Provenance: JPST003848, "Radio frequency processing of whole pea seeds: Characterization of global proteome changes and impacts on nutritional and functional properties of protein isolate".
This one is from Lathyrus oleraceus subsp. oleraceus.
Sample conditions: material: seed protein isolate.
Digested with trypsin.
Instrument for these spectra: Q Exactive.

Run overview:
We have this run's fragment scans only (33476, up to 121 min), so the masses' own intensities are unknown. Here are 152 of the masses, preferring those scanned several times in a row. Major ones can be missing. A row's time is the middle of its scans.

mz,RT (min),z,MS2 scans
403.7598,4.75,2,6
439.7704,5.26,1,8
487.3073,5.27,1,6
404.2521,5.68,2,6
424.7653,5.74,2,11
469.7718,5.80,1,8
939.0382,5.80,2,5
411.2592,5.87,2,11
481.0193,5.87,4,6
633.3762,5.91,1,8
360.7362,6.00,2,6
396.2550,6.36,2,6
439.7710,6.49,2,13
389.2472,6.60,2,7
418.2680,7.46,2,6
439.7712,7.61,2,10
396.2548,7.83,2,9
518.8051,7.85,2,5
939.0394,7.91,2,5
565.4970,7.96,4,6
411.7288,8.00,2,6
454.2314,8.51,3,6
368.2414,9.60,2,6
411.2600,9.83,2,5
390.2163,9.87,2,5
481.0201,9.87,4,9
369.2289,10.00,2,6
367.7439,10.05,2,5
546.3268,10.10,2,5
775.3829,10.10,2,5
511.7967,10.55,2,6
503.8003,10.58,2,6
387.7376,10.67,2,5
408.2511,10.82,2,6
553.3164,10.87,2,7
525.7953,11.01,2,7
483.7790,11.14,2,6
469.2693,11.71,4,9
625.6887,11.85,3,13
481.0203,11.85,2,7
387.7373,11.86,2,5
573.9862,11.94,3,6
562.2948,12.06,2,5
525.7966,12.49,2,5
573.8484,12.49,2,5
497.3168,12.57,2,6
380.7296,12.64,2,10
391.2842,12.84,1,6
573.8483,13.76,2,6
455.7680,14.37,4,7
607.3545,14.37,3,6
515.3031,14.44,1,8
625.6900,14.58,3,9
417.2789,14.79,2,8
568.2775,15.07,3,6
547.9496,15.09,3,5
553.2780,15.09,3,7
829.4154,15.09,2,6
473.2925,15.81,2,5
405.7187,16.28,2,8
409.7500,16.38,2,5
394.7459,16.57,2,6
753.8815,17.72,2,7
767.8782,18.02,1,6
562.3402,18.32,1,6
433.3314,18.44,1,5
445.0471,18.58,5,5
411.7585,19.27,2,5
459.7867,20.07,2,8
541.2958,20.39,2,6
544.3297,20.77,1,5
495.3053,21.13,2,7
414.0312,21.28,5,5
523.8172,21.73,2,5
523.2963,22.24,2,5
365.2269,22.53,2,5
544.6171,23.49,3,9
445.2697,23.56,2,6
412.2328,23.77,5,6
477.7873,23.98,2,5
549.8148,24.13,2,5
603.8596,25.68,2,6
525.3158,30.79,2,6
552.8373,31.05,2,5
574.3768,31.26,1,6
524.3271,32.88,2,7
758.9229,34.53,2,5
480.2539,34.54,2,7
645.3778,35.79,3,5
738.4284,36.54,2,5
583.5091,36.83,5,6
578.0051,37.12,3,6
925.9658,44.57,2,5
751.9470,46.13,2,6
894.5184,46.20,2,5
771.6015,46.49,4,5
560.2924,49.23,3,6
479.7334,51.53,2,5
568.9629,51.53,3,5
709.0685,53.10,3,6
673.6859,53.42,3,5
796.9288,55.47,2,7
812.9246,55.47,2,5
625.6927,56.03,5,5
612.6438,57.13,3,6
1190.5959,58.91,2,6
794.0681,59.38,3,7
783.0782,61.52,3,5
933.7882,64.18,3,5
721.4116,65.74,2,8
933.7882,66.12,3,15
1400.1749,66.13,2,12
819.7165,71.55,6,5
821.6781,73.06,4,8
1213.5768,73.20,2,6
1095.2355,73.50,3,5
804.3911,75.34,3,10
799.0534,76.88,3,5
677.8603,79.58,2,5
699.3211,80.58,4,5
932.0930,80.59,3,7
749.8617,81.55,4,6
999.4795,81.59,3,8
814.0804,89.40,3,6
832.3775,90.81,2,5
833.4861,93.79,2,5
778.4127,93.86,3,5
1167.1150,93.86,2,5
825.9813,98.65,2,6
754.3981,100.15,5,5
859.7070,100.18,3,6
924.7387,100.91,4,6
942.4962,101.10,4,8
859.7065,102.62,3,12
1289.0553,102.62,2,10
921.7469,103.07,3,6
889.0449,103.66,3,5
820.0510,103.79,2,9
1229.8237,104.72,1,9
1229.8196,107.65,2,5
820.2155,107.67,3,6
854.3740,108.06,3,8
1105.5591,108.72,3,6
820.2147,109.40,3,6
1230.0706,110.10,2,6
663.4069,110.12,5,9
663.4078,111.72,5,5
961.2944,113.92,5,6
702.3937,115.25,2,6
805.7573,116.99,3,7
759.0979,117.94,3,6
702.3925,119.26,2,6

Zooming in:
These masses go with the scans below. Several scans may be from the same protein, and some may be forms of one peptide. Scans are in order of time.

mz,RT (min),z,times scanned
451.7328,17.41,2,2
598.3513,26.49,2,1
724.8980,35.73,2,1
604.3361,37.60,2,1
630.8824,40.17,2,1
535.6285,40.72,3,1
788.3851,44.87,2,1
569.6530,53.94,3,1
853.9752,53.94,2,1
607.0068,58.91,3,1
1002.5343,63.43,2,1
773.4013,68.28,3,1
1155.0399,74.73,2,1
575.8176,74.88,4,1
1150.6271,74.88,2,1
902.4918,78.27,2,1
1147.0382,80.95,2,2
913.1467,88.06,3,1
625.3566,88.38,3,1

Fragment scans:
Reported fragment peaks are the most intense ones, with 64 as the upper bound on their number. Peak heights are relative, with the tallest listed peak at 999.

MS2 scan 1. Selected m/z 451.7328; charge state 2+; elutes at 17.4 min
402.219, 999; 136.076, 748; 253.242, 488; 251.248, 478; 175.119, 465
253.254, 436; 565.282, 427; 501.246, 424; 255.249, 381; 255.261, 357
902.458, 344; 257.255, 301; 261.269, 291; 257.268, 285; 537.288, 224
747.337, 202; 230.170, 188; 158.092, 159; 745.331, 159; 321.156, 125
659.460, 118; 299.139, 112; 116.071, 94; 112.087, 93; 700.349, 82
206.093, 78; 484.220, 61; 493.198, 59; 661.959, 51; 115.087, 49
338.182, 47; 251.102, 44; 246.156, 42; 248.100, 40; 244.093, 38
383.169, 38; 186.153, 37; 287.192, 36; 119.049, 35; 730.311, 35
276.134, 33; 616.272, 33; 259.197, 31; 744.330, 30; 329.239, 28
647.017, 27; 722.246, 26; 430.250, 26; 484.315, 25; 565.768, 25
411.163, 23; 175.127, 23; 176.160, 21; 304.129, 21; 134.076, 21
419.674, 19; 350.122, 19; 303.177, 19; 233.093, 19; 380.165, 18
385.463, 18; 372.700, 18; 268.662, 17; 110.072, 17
Labelled peaks: no ion series assigned
Peptide call: none found

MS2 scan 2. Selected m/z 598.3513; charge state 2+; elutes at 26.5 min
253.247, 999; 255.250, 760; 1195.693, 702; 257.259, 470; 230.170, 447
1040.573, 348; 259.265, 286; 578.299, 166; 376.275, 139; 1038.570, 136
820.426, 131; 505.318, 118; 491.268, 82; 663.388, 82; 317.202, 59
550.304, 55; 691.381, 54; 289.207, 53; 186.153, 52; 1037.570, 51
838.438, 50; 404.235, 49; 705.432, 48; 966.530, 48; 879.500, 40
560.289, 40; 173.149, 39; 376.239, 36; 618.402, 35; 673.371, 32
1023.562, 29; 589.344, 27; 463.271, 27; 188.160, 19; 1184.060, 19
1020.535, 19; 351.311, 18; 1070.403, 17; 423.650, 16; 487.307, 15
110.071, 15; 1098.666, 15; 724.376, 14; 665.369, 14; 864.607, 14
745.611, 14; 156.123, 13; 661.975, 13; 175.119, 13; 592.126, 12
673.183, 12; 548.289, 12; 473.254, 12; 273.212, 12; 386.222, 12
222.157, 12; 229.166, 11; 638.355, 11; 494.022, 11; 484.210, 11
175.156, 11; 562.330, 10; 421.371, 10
Labelled peaks: y1 376.275, y2 505.318, y3 618.402, y4 705.432, y6 879.500, b1 317.202, b2 404.235, b3 491.268, b4 578.299, b5 691.381, b6 820.426, y2-18 487.307, b2-18 386.222, b3-18 473.254, b4-18 560.289, b5-18 673.371, a1 289.207, a2 376.239, a3 463.271, a4 550.304, a5 663.388, precursor-18^2 589.344, precursor 1195.693, whole tag 230.170
Peptide call: (+229.16)-SSSSIEK(+229.16)
How sure: 99%
Could also be: none found
Source protein: Actin-1 (P30164)

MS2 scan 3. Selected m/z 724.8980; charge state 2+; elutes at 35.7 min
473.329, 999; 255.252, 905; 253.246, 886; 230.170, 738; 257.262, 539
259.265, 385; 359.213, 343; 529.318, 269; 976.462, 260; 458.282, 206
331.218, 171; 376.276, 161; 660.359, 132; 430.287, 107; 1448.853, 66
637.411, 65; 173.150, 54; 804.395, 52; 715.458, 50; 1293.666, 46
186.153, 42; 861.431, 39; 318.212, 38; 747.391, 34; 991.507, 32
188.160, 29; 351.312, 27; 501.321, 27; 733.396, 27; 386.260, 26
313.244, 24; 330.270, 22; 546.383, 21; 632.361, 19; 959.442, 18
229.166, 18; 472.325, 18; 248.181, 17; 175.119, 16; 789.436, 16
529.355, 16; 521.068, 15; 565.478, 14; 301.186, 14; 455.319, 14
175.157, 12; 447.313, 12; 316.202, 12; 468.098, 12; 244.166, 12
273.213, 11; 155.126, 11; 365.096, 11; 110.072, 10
Labelled peaks: y1 376.276, y2 473.329, y5 789.436, y7 991.507, b1 359.213, b2 458.282, b3 529.318, b4 660.359, b5 747.391, b6 861.431, b7 976.462, y2-18 455.319, b7-17 959.442, a1 331.218, a2 430.287, a3 501.321, a4 632.361, whole tag 230.170
Peptide call: (+229.16)-EVAMSNDPK(+229.16)
How sure: 99%
Could also be: none found
Source protein: Heat shock 70 kDa protein 14 (KIW84_058227, A0A9D4X5D0)

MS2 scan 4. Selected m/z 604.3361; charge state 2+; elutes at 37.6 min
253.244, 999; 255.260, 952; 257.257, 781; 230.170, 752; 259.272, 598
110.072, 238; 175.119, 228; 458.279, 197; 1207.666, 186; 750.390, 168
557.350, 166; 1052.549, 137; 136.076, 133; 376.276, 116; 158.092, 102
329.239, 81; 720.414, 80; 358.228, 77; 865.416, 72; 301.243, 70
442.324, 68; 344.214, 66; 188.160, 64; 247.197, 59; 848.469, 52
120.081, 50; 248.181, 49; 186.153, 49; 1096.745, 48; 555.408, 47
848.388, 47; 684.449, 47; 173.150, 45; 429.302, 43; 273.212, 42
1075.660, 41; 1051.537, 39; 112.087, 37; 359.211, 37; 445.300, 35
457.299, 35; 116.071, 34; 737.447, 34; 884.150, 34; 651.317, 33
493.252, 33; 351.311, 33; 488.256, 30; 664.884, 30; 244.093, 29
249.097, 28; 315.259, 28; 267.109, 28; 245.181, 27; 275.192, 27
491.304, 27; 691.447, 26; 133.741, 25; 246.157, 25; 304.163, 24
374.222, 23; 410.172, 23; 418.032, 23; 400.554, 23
Labelled peaks: y1 175.119, y2 246.157, y4 488.256, y5 651.317, y6 750.390, y7 865.416, b2 458.279, b3 557.350, b4 720.414, b5 848.469, y1-17 158.092, y7-17 848.388, a1 315.259, precursor 1207.666, immonium R-17 112.087, immonium Y 136.076, whole tag 230.170
Peptide call: (+229.16)-IDVYQNAR
How sure: 99%
Could also be: none found
Source protein: Heat shock 70 kDa protein 14 (KIW84_058227, A0A9D4X5D0)

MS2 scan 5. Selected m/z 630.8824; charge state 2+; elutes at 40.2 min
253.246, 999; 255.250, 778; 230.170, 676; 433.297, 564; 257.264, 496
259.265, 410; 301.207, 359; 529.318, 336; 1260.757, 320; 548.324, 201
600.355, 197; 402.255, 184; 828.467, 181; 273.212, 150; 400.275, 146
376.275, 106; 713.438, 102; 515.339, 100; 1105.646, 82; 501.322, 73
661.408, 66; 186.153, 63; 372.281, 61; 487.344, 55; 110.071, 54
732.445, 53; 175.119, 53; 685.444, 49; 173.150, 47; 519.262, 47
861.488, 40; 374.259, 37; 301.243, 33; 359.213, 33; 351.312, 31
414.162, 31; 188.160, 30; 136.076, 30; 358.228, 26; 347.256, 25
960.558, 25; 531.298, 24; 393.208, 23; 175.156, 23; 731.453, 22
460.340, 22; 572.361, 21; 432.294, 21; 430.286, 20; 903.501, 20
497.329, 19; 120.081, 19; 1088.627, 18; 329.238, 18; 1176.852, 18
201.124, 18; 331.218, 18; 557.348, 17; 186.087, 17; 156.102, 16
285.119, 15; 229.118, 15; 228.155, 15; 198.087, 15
Labelled peaks: y1 376.275, y2 433.297, y3 548.324, y4 661.408, y5 732.445, y6 861.488, y7 960.558, b1 301.207, b2 400.275, b3 529.318, b4 600.355, b5 713.438, b6 828.467, y3-17 531.298, a1 273.212, a2 372.281, a3 501.322, a4 572.361, a5 685.444, precursor 1260.757, whole tag 230.170
Peptide call: (+229.16)-AVEALN(+0.98)GK(+229.16)
How sure: 99%
Could also be: none found
Source protein: Polyadenylate-binding protein (KIW84_073253, A0A9D4VN47)

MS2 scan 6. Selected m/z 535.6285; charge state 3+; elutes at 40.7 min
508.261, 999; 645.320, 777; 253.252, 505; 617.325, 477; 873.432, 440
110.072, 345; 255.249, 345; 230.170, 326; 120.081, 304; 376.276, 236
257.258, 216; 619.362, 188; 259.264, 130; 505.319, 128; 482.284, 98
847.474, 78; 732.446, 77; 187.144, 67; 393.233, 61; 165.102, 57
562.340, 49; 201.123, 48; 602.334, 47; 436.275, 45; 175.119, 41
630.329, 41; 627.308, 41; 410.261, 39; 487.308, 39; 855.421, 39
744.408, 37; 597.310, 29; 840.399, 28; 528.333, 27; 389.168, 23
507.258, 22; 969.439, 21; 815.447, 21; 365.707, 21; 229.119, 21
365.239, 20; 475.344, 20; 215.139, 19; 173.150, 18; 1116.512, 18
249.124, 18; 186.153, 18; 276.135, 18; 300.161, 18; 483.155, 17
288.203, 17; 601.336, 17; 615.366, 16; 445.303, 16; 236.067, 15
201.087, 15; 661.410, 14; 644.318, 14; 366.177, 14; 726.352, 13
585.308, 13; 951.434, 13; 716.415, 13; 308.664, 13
Labelled peaks: y1 376.276, y2 505.319, y3 619.362, y4 732.446, y5 847.474, b1 393.233, b2 508.261, b3 645.320, b5 873.432, y2-18 487.308, y3-17 602.334, b3-18 627.308, b5-18 855.421, a1 365.239, a3 617.325, ID-28 internal 201.123, ID internal 229.119, DHI internal 366.177, immonium H 110.072, whole tag 230.170
Peptide call: (+229.16)-YDHIDINEK(+229.16)
How sure: 99%
Could also be: none found
Source protein: Heat shock 70 kDa protein 14 (KIW84_058227, A0A9D4X5D0)

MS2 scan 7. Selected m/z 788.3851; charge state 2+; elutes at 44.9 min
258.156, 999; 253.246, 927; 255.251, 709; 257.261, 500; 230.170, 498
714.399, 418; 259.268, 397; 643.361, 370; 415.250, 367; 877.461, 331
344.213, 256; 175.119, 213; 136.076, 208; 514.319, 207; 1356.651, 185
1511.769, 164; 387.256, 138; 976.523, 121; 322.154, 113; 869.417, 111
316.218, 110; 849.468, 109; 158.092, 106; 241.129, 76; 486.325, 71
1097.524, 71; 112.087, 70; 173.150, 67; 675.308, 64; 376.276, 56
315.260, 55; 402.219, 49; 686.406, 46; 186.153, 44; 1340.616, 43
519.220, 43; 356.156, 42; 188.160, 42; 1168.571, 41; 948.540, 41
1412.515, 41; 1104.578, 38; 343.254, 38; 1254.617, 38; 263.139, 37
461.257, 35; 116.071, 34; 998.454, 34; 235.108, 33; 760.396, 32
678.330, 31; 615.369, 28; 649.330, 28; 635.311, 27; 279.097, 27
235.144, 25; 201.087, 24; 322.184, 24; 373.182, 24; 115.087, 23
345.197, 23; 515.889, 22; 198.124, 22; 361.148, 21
Labelled peaks: y1 175.119, y2 322.154, b1 344.213, b2 415.250, b3 514.319, b4 643.361, b5 714.399, b6 877.461, b7 976.523, b9 1254.617, y1-17 158.092, y2-64 258.156, y3-64 373.182, y5-64 635.311, y7-64 869.417, y8-64 998.454, y9-64 1097.524, a1 316.218, a2 387.256, a3 486.325, a4 615.369, a5 686.406, a6 849.468, a7 948.540, immonium R-17 112.087, immonium Y 136.076, whole tag 230.170
Peptide call: (+229.16)-NAVEAYVYDM(+15.99)R
How sure: 99%
Could also be: none found
Source protein: Heat shock 70 kDa protein 14 (KIW84_058227, A0A9D4X5D0)

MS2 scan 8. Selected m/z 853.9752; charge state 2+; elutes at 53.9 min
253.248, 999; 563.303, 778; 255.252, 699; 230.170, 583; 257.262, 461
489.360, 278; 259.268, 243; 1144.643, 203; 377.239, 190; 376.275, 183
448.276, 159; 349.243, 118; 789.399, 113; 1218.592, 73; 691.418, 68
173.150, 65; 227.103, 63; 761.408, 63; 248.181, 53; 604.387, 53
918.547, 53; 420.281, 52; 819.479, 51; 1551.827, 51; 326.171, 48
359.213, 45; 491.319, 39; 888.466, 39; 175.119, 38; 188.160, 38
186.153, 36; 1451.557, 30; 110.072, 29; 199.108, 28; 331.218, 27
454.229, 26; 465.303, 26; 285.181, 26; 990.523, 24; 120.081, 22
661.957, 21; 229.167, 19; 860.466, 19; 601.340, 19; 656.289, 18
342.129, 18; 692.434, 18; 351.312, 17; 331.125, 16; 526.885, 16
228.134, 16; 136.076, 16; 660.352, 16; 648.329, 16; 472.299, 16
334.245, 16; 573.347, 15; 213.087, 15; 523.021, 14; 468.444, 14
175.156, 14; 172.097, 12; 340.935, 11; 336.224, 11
Labelled peaks: y1 376.275, y2 489.360, y3 604.387, y4 691.418, y5 819.479, y6 918.547, y8 1144.643, b1 377.239, b2 448.276, b3 563.303, b4 660.352, b5 789.399, b6 888.466, b9 1218.592, a1 349.243, a2 420.281, a5 761.408, a6 860.466, PEV internal 326.171, QSD internal 331.125, DPE internal 342.129, PEVQ internal 454.229, PEVQSD internal 656.289, immonium F 120.081, whole tag 230.170
Peptide call: (+229.16)-FADPEVQSDLK(+229.16)
How sure: 99%
Could also be: none found
Source protein: Heat shock 70 kDa protein 14 (KIW84_058227, A0A9D4X5D0)

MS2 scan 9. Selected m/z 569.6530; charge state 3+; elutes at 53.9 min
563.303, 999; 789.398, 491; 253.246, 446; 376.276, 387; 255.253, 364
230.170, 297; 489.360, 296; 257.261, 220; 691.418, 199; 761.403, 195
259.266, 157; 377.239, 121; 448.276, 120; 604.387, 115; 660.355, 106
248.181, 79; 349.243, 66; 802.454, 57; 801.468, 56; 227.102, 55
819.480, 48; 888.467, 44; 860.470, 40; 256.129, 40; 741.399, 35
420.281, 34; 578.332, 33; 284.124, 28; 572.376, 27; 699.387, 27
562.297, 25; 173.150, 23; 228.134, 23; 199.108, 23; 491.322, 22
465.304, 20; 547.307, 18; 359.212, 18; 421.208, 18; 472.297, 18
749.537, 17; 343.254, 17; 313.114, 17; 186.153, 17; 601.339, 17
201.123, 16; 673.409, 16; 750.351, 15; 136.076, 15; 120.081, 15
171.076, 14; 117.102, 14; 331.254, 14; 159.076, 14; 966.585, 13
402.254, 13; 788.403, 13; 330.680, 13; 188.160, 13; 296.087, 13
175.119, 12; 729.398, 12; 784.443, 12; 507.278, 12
The same neutral mass as scan 8, in a different charge state and at about the same time. Recurring here: that scan's b4, b5, b6, y1, y2, y3, y4 and y5.
Labelled peaks: y1 376.276, y2 489.360, y3 604.387, y4 691.418, y5 819.480, b1 377.239, b2 448.276, b3 563.303, b4 660.355, b5 789.398, b6 888.467, y4-18 673.409, y5-18 801.468, y5-17 802.454, a1 349.243, a2 420.281, a5 761.403, a6 860.470, PE-28 internal 199.108, PE internal 227.102, VQ internal 228.134, ADP internal 284.124, immonium F 120.081, whole tag 230.170
Peptide call: (+229.16)-FADPEVQSDLK(+229.16)
How sure: 99%
Could also be: none found
Source protein: Heat shock 70 kDa protein 14 (KIW84_058227, A0A9D4X5D0)

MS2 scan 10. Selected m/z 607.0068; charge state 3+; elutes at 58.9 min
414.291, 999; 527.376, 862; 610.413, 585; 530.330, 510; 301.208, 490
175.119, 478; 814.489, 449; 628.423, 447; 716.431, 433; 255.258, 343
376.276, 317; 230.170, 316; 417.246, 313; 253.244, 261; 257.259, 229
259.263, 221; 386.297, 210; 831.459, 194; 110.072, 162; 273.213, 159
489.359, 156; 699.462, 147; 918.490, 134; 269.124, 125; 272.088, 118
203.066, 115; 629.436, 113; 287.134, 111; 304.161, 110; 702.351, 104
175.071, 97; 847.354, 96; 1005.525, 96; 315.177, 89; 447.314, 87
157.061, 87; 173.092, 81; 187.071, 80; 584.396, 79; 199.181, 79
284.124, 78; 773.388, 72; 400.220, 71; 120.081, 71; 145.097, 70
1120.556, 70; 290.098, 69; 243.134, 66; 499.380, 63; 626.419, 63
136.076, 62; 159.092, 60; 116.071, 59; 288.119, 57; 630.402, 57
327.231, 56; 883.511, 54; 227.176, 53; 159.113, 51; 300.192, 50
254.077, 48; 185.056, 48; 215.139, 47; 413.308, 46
Labelled peaks: y1 175.119, y2 304.161, y3 417.246, y4 530.330, y6 716.431, y7 831.459, y8 918.490, y9 1005.525, y10 1120.556, b1 301.208, b2 414.291, b3 527.376, b4 628.423, b5 699.462, b6 814.489, y2-17 287.134, y3-17 400.220, b4-18 610.413, b7-18 883.511, a1 273.213, a2 386.297, a3 499.380, TA-28 internal 145.097, SS-18 internal 157.061, TA internal 173.092, SS internal 175.071, DS-18 internal 185.056, AD internal 187.071, IL-28 internal 199.181, DS internal 203.066, LT internal 215.139, IL internal 227.176, IE internal 243.134, DSS-18 internal 272.088, TAD internal 288.119, DSS internal 290.098, SVI internal 300.192, whole tag 230.170
Peptide call: (+229.16)-AILTADSSDSVIIER
How sure: 99%
Could also be: none found
Source protein: DPP6 N-terminal domain-like protein (KIW84_052592, A0A9D4WS58)

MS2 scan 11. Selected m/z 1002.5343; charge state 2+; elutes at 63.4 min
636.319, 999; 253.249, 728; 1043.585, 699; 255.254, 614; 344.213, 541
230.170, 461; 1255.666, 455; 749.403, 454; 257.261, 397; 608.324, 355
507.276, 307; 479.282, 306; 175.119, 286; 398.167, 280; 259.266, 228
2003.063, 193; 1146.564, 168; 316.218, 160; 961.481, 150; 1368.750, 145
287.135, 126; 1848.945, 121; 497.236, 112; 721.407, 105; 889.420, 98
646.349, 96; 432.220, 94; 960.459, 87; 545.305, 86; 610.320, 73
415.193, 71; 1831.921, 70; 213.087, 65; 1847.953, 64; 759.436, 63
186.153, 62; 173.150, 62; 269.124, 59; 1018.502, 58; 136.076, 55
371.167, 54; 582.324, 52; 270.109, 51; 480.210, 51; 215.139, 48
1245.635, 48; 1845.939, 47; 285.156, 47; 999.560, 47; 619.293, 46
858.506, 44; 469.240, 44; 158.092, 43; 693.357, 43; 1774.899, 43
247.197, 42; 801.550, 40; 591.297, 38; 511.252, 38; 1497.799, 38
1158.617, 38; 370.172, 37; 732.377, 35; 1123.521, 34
Labelled peaks: y1 175.119, y4 432.220, y5 545.305, y6 646.349, y7 759.436, y8 858.506, y10 1043.585, y11 1158.617, y12 1255.666, y13 1368.750, y14 1497.799, b1 344.213, b2 507.276, b3 636.319, b4 749.403, b6 961.481, b7 1018.502, b8 1146.564, b9 1245.635, y1-17 158.092, y2-17 287.135, y4-17 415.193, b3-17 619.293, b4-17 732.377, a1 316.218, a2 479.282, a3 608.324, a4 721.407, PD internal 213.087, IT internal 215.139, PDG internal 270.109, GQV internal 285.156, PDGQ internal 398.167, PDGQV internal 497.236, PDGQVI internal 610.320, immonium Y 136.076, whole tag 230.170
Peptide call: (+229.16)-NYELPDGQVITIGAER
How sure: 99%
Could also be: none found
Source protein: Actin-1 (P30164)

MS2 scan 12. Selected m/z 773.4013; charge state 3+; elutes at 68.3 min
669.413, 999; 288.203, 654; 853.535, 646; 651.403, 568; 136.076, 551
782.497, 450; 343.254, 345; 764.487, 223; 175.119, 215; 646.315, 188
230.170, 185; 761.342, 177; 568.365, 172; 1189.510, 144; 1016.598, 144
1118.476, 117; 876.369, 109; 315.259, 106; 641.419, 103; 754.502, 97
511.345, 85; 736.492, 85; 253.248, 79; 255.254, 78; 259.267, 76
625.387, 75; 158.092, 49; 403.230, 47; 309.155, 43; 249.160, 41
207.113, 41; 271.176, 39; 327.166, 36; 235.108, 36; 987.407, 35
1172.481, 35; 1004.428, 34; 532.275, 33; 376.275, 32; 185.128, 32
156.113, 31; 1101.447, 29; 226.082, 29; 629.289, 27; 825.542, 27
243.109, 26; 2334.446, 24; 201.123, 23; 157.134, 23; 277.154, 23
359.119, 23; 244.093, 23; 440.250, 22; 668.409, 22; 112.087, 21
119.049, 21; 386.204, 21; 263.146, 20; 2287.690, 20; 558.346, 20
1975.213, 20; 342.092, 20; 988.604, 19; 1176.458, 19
Labelled peaks: y1 175.119, y2 288.203, y3 403.230, y4 532.275, y5 646.315, y6 761.342, y7 876.369, y8 1004.428, y9 1118.476, y10 1189.510, b1 343.254, b3 511.345, b4 568.365, b5 669.413, b6 782.497, b7 853.535, b8 1016.598, y1-17 158.092, y2-17 271.176, y3-17 386.204, y5-17 629.289, y8-17 987.407, y9-17 1101.447, y10-17 1172.481, b5-18 651.403, b6-18 764.487, a1 315.259, a5 641.419, a6 754.502, a7 825.542, a8 988.604, IA-28 internal 157.134, IA internal 185.128, AY-28 internal 207.113, AY internal 235.108, NQ internal 243.109, QD internal 244.093, YL-28 internal 249.160, YL internal 277.154, PAGT internal 327.166, QDD internal 359.119, PAGTI internal 440.250, immonium R-17 112.087, immonium Y 136.076, whole tag 230.170
Peptide call: (+229.16)-LPAGTIAYLANQDDNEDLR
How sure: 75%
Could also be: none found

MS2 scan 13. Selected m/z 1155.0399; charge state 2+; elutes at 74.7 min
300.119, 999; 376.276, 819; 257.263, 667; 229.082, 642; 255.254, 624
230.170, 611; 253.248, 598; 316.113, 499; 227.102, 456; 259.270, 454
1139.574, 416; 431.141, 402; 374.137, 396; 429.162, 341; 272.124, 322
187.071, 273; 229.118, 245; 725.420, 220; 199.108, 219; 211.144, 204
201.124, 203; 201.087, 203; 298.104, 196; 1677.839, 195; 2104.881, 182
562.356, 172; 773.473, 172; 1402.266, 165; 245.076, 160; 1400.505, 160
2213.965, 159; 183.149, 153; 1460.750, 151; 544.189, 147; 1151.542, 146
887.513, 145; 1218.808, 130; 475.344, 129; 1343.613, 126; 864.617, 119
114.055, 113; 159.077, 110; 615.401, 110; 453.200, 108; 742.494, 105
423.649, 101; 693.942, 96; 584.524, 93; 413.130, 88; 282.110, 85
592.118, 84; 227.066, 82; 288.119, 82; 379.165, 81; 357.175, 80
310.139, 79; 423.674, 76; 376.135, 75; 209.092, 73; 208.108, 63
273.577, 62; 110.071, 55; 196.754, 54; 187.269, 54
Labelled peaks: y1 376.276, y2 475.344, b1 114.055, b2 229.082, b3 300.119, b4 429.162, b5 544.189, y4-64 615.401, y6-64 773.473, y7-64 887.513, y9-64 1151.542, y12-64 1460.750, b3-18 282.110, a2 201.087, a3 272.124, DAE-18 internal 298.104, DAE internal 316.113, DIQ internal 357.175, DAED internal 431.141, whole tag 230.170
Peptide call: [+42.0106]-ADAEDIQPLVC[+45.9877]DNGTGM[+15.9949]VK[+229.1629]
How sure: 90%
Could also be: none found
Source protein: Actin-1 (P30164)

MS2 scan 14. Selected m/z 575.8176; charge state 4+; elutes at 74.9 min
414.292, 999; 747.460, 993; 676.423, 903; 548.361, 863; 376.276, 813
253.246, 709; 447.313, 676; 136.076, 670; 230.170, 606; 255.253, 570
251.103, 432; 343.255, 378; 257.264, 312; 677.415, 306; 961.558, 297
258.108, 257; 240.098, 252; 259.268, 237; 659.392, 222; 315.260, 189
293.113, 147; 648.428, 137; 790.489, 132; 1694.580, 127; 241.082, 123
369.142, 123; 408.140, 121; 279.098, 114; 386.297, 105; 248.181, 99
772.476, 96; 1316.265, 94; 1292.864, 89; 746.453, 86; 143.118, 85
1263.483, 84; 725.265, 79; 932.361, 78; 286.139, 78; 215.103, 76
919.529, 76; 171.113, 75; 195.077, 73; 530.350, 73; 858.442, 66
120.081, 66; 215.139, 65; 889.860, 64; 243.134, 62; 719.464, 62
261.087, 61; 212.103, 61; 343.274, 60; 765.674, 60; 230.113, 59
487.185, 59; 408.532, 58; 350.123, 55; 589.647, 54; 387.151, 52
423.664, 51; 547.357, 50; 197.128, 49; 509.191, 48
Labelled peaks: y1 376.276, y2 447.313, y3 548.361, y5 790.489, y6 919.529, b1 343.255, b2 414.292, b4 676.423, b5 747.460, b7 961.558, y3-18 530.350, y4-18 659.392, y5-18 772.476, a1 315.260, a2 386.297, a4 648.428, a5 719.464, VA-28 internal 143.118, VA internal 171.113, VD internal 215.103, EL-28 internal 215.139, EQ-28 internal 230.113, EQ-18 internal 240.098, EL internal 243.134, DY-28 internal 251.103, EQ internal 258.108, DY internal 279.098, AVD internal 286.139, YE internal 293.113, EQE-18 internal 369.142, EQE internal 387.151, DYE internal 408.140, immonium Y 136.076, whole tag 230.170
Peptide call: (+229.16)-LAYVAVDYEQELETAK(+229.16)
How sure: 99%
Could also be: none found
Source protein: a variant or close relative of Actin-1 (P30164)

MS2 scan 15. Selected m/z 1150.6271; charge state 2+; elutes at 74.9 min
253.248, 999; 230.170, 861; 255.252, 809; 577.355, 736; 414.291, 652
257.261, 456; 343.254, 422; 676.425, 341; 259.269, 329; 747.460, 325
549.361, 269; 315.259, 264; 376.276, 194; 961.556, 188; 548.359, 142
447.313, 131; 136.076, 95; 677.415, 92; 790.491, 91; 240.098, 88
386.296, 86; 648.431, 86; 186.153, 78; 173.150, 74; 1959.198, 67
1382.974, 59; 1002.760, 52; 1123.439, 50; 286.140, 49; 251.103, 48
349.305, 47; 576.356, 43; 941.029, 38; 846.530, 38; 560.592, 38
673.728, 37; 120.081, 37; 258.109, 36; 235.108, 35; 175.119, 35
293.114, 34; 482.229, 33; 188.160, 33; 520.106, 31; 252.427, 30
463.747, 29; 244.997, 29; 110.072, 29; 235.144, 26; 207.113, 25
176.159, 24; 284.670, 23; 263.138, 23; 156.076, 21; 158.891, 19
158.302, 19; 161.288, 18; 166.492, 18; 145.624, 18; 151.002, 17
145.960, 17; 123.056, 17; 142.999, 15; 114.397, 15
Same neutral mass as scan 14, at another charge and at about the same time. The peaks in common include scan 14's b2, b4, b5, b7, y1, y2, y3 and y5.
Labelled peaks: y1 376.276, y2 447.313, y3 548.359, y5 790.491, b1 343.254, b2 414.291, b3 577.355, b4 676.425, b5 747.460, b6 846.530, b7 961.556, a1 315.259, a2 386.296, a3 549.361, a4 648.431, AY-28 internal 207.113, AY internal 235.108, YV-28 internal 235.144, EQ-18 internal 240.098, EQ internal 258.109, YV internal 263.138, AVD internal 286.140, YE internal 293.114, immonium Y 136.076, whole tag 230.170
Peptide call: (+229.16)-LAYVAVDYEQELETAK(+229.16)
How sure: 99%
Could also be: none found
Source protein: a variant or close relative of Actin-1 (P30164)

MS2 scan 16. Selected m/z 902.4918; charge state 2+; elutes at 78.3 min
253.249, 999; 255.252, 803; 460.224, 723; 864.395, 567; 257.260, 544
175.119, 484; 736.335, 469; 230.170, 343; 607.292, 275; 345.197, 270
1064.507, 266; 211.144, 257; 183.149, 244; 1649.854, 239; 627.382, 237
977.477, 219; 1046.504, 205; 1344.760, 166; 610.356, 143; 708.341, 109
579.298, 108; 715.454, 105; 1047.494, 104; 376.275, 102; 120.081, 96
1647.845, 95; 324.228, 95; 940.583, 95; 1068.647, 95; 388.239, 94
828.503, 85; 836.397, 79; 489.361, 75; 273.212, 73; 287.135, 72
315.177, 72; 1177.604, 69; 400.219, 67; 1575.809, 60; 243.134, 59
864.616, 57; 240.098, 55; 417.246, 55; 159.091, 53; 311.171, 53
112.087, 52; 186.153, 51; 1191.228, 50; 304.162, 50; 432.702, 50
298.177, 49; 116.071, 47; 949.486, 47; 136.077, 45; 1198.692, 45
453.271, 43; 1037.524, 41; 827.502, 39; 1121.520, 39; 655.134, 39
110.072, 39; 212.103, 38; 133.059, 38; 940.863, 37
Labelled peaks: y1 175.119, y2 304.162, y3 417.246, y5 627.382, y7 827.502, y8 940.583, y9 1068.647, y11 1344.760, b1 345.197, b2 460.224, b3 607.292, b4 736.335, b5 864.395, b6 977.477, b7 1064.507, b8 1177.604, y2-17 287.135, y3-17 400.219, y5-17 610.356, b7-18 1046.504, a3 579.298, a4 708.341, a5 836.397, a6 949.486, LP-28 internal 183.149, LP internal 211.144, LE internal 243.134, SLP internal 298.177, LPI internal 324.228, PILE internal 453.271, immonium R-17 112.087, immonium F 120.081, whole tag 230.170
Peptide call: (+229.16)-DDFEQLSLPILER
How sure: 99%
Could also be: none found
Source protein: Heat shock 70 kDa protein 14 (KIW84_058227, A0A9D4X5D0)

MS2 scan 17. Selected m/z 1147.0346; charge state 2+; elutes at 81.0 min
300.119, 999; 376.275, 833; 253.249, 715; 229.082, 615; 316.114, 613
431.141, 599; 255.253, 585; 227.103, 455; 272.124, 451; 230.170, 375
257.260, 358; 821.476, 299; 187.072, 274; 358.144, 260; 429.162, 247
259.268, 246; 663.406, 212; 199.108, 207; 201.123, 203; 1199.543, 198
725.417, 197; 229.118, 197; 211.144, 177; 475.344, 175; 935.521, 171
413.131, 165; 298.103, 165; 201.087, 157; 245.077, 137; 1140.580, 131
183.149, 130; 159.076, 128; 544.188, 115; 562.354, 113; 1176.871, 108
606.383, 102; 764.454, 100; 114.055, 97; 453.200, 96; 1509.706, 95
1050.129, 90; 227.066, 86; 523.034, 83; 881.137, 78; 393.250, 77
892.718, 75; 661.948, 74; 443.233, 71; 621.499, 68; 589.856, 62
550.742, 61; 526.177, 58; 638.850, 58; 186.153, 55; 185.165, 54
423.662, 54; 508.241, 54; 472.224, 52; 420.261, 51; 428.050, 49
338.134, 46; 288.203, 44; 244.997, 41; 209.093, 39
Relative to scan 13, this peptide measures about 16.01 Da lighter. Recurring here: scan 13's b1, b2, b3, b4, b5, y1 and y2.
Labelled peaks: y1 376.275, y2 475.344, y3 606.383, y4 663.406, y5 764.454, y6 821.476, y7 935.521, y9 1199.543, b1 114.055, b2 229.082, b3 300.119, b4 429.162, b5 544.188, b5-18 526.177, a2 201.087, a3 272.124, DAE-18 internal 298.103, DAE internal 316.114, DAED internal 431.141, whole tag 230.170
Peptide call: [+42.0106]-ADAEDIQPLVC[+45.9877]DNGTGMVK[+229.1629]
How sure: 90%
Could also be: none found
Source protein: Actin-1 (P30164)

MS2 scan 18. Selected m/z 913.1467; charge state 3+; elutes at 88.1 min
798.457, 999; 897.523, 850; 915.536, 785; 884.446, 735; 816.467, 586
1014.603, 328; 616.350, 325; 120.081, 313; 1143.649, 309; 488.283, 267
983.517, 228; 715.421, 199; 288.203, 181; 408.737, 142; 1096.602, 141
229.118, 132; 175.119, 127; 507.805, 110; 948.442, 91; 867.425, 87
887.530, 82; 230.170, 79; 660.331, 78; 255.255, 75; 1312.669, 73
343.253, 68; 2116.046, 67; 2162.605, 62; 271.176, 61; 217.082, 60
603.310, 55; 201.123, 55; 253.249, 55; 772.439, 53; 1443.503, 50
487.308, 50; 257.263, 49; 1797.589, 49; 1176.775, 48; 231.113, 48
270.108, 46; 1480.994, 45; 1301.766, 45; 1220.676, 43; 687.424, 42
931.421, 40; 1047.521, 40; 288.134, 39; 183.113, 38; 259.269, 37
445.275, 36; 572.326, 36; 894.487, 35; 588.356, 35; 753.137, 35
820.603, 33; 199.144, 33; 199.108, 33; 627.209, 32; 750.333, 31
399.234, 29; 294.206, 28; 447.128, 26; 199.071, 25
Labelled peaks: y1 175.119, y2 288.203, y4 488.283, y5 603.310, y8 948.442, y9 1047.521, b1 343.253, b3 487.308, b4 616.350, b5 715.421, b6 816.467, b7 915.536, b8 1014.603, b9 1143.649, y2-17 271.176, y3-18 399.234, y8-64 884.446, y8-17 931.421, y9-64 983.517, y10-64 1096.602, y12-64 1312.669, b6-18 798.457, b7-18 897.523, a4 588.356, a5 687.424, VT-18 internal 183.113, SE-18 internal 199.071, PT internal 199.108, VV internal 199.144, VT internal 201.123, SE internal 217.082, EV internal 229.118, immonium F 120.081, whole tag 230.170
Peptide call: (+229.16)-IGSEVTVVEFASEIVPTM(+15.99)DAEIR
How sure: 99%
Could also be: none found
Source protein: Dihydrolipoyl dehydrogenase, mitochondrial (LPD, P31023)

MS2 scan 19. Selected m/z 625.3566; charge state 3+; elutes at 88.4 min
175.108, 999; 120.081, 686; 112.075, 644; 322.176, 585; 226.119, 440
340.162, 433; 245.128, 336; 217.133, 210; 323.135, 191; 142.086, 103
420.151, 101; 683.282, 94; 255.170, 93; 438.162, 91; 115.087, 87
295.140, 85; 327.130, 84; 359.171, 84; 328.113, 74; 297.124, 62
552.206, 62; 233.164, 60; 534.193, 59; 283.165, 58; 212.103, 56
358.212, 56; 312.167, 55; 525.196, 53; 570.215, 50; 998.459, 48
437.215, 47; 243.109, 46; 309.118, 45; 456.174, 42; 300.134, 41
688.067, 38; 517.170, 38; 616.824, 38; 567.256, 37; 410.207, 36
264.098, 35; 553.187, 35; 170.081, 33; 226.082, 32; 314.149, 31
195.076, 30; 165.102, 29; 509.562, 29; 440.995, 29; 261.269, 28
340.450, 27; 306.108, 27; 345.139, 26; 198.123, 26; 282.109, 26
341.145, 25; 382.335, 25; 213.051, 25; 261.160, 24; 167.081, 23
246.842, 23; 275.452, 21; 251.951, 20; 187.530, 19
Labelled peaks: no ion series assigned
Peptide call: unassigned

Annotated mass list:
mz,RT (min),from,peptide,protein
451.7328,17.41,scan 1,unknown,-
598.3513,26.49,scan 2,(+229.16)-SSSSIEK(+229.16),Actin-1 (P30164)
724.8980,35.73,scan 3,(+229.16)-EVAMSNDPK(+229.16),Heat shock 70 kDa protein 14 (A0A9D4X5D0)
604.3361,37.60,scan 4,(+229.16)-IDVYQNAR,Heat shock 70 kDa protein 14 (A0A9D4X5D0)
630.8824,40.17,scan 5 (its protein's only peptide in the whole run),(+229.16)-AVEALN(+0.98)GK(+229.16),Polyadenylate-binding protein (A0A9D4VN47) (rests on one peptide)
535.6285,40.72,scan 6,(+229.16)-YDHIDINEK(+229.16),Heat shock 70 kDa protein 14 (A0A9D4X5D0)
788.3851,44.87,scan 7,(+229.16)-NAVEAYVYDM(+15.99)R,Heat shock 70 kDa protein 14 (A0A9D4X5D0)
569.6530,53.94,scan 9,(+229.16)-FADPEVQSDLK(+229.16),Heat shock 70 kDa protein 14 (A0A9D4X5D0)
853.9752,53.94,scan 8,(+229.16)-FADPEVQSDLK(+229.16),Heat shock 70 kDa protein 14 (A0A9D4X5D0)
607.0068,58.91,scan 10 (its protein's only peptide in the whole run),(+229.16)-AILTADSSDSVIIER,DPP6 N-terminal domain-like protein (A0A9D4WS58) (rests on one peptide)
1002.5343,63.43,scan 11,(+229.16)-NYELPDGQVITIGAER,Actin-1 (P30164)
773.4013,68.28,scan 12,(+229.16)-LPAGTIAYLANQDDNEDLR (uncertain),-
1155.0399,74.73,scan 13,[+42.0106]-ADAEDIQPLVC[+45.9877]DNGTGM[+15.9949]VK[+229.1629],Actin-1 (P30164)
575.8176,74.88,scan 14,(+229.16)-LAYVAVDYEQELETAK(+229.16),a variant or close relative of Actin-1 (P30164)
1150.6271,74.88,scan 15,(+229.16)-LAYVAVDYEQELETAK(+229.16),a variant or close relative of Actin-1 (P30164)
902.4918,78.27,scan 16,(+229.16)-DDFEQLSLPILER,Heat shock 70 kDa protein 14 (A0A9D4X5D0)
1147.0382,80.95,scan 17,[+42.0106]-ADAEDIQPLVC[+45.9877]DNGTGMVK[+229.1629],Actin-1 (P30164)
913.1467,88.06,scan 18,(+229.16)-IGSEVTVVEFASEIVPTM(+15.99)DAEIR,LPD
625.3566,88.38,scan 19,unknown,-

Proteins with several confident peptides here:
- Scans 2, 11, 13, 14, 15 and 17: 4 peptides of Actin-1 (P30164) or of its close relatives.
- Scans 3, 4, 6, 7, 8, 9 and 16: 6 peptides of Heat shock 70 kDa protein 14 (KIW84_058227, A0A9D4X5D0). These scans cover residues 75-85, 252-259, 301-313, 627-637 and 719-736 of its 865 residues.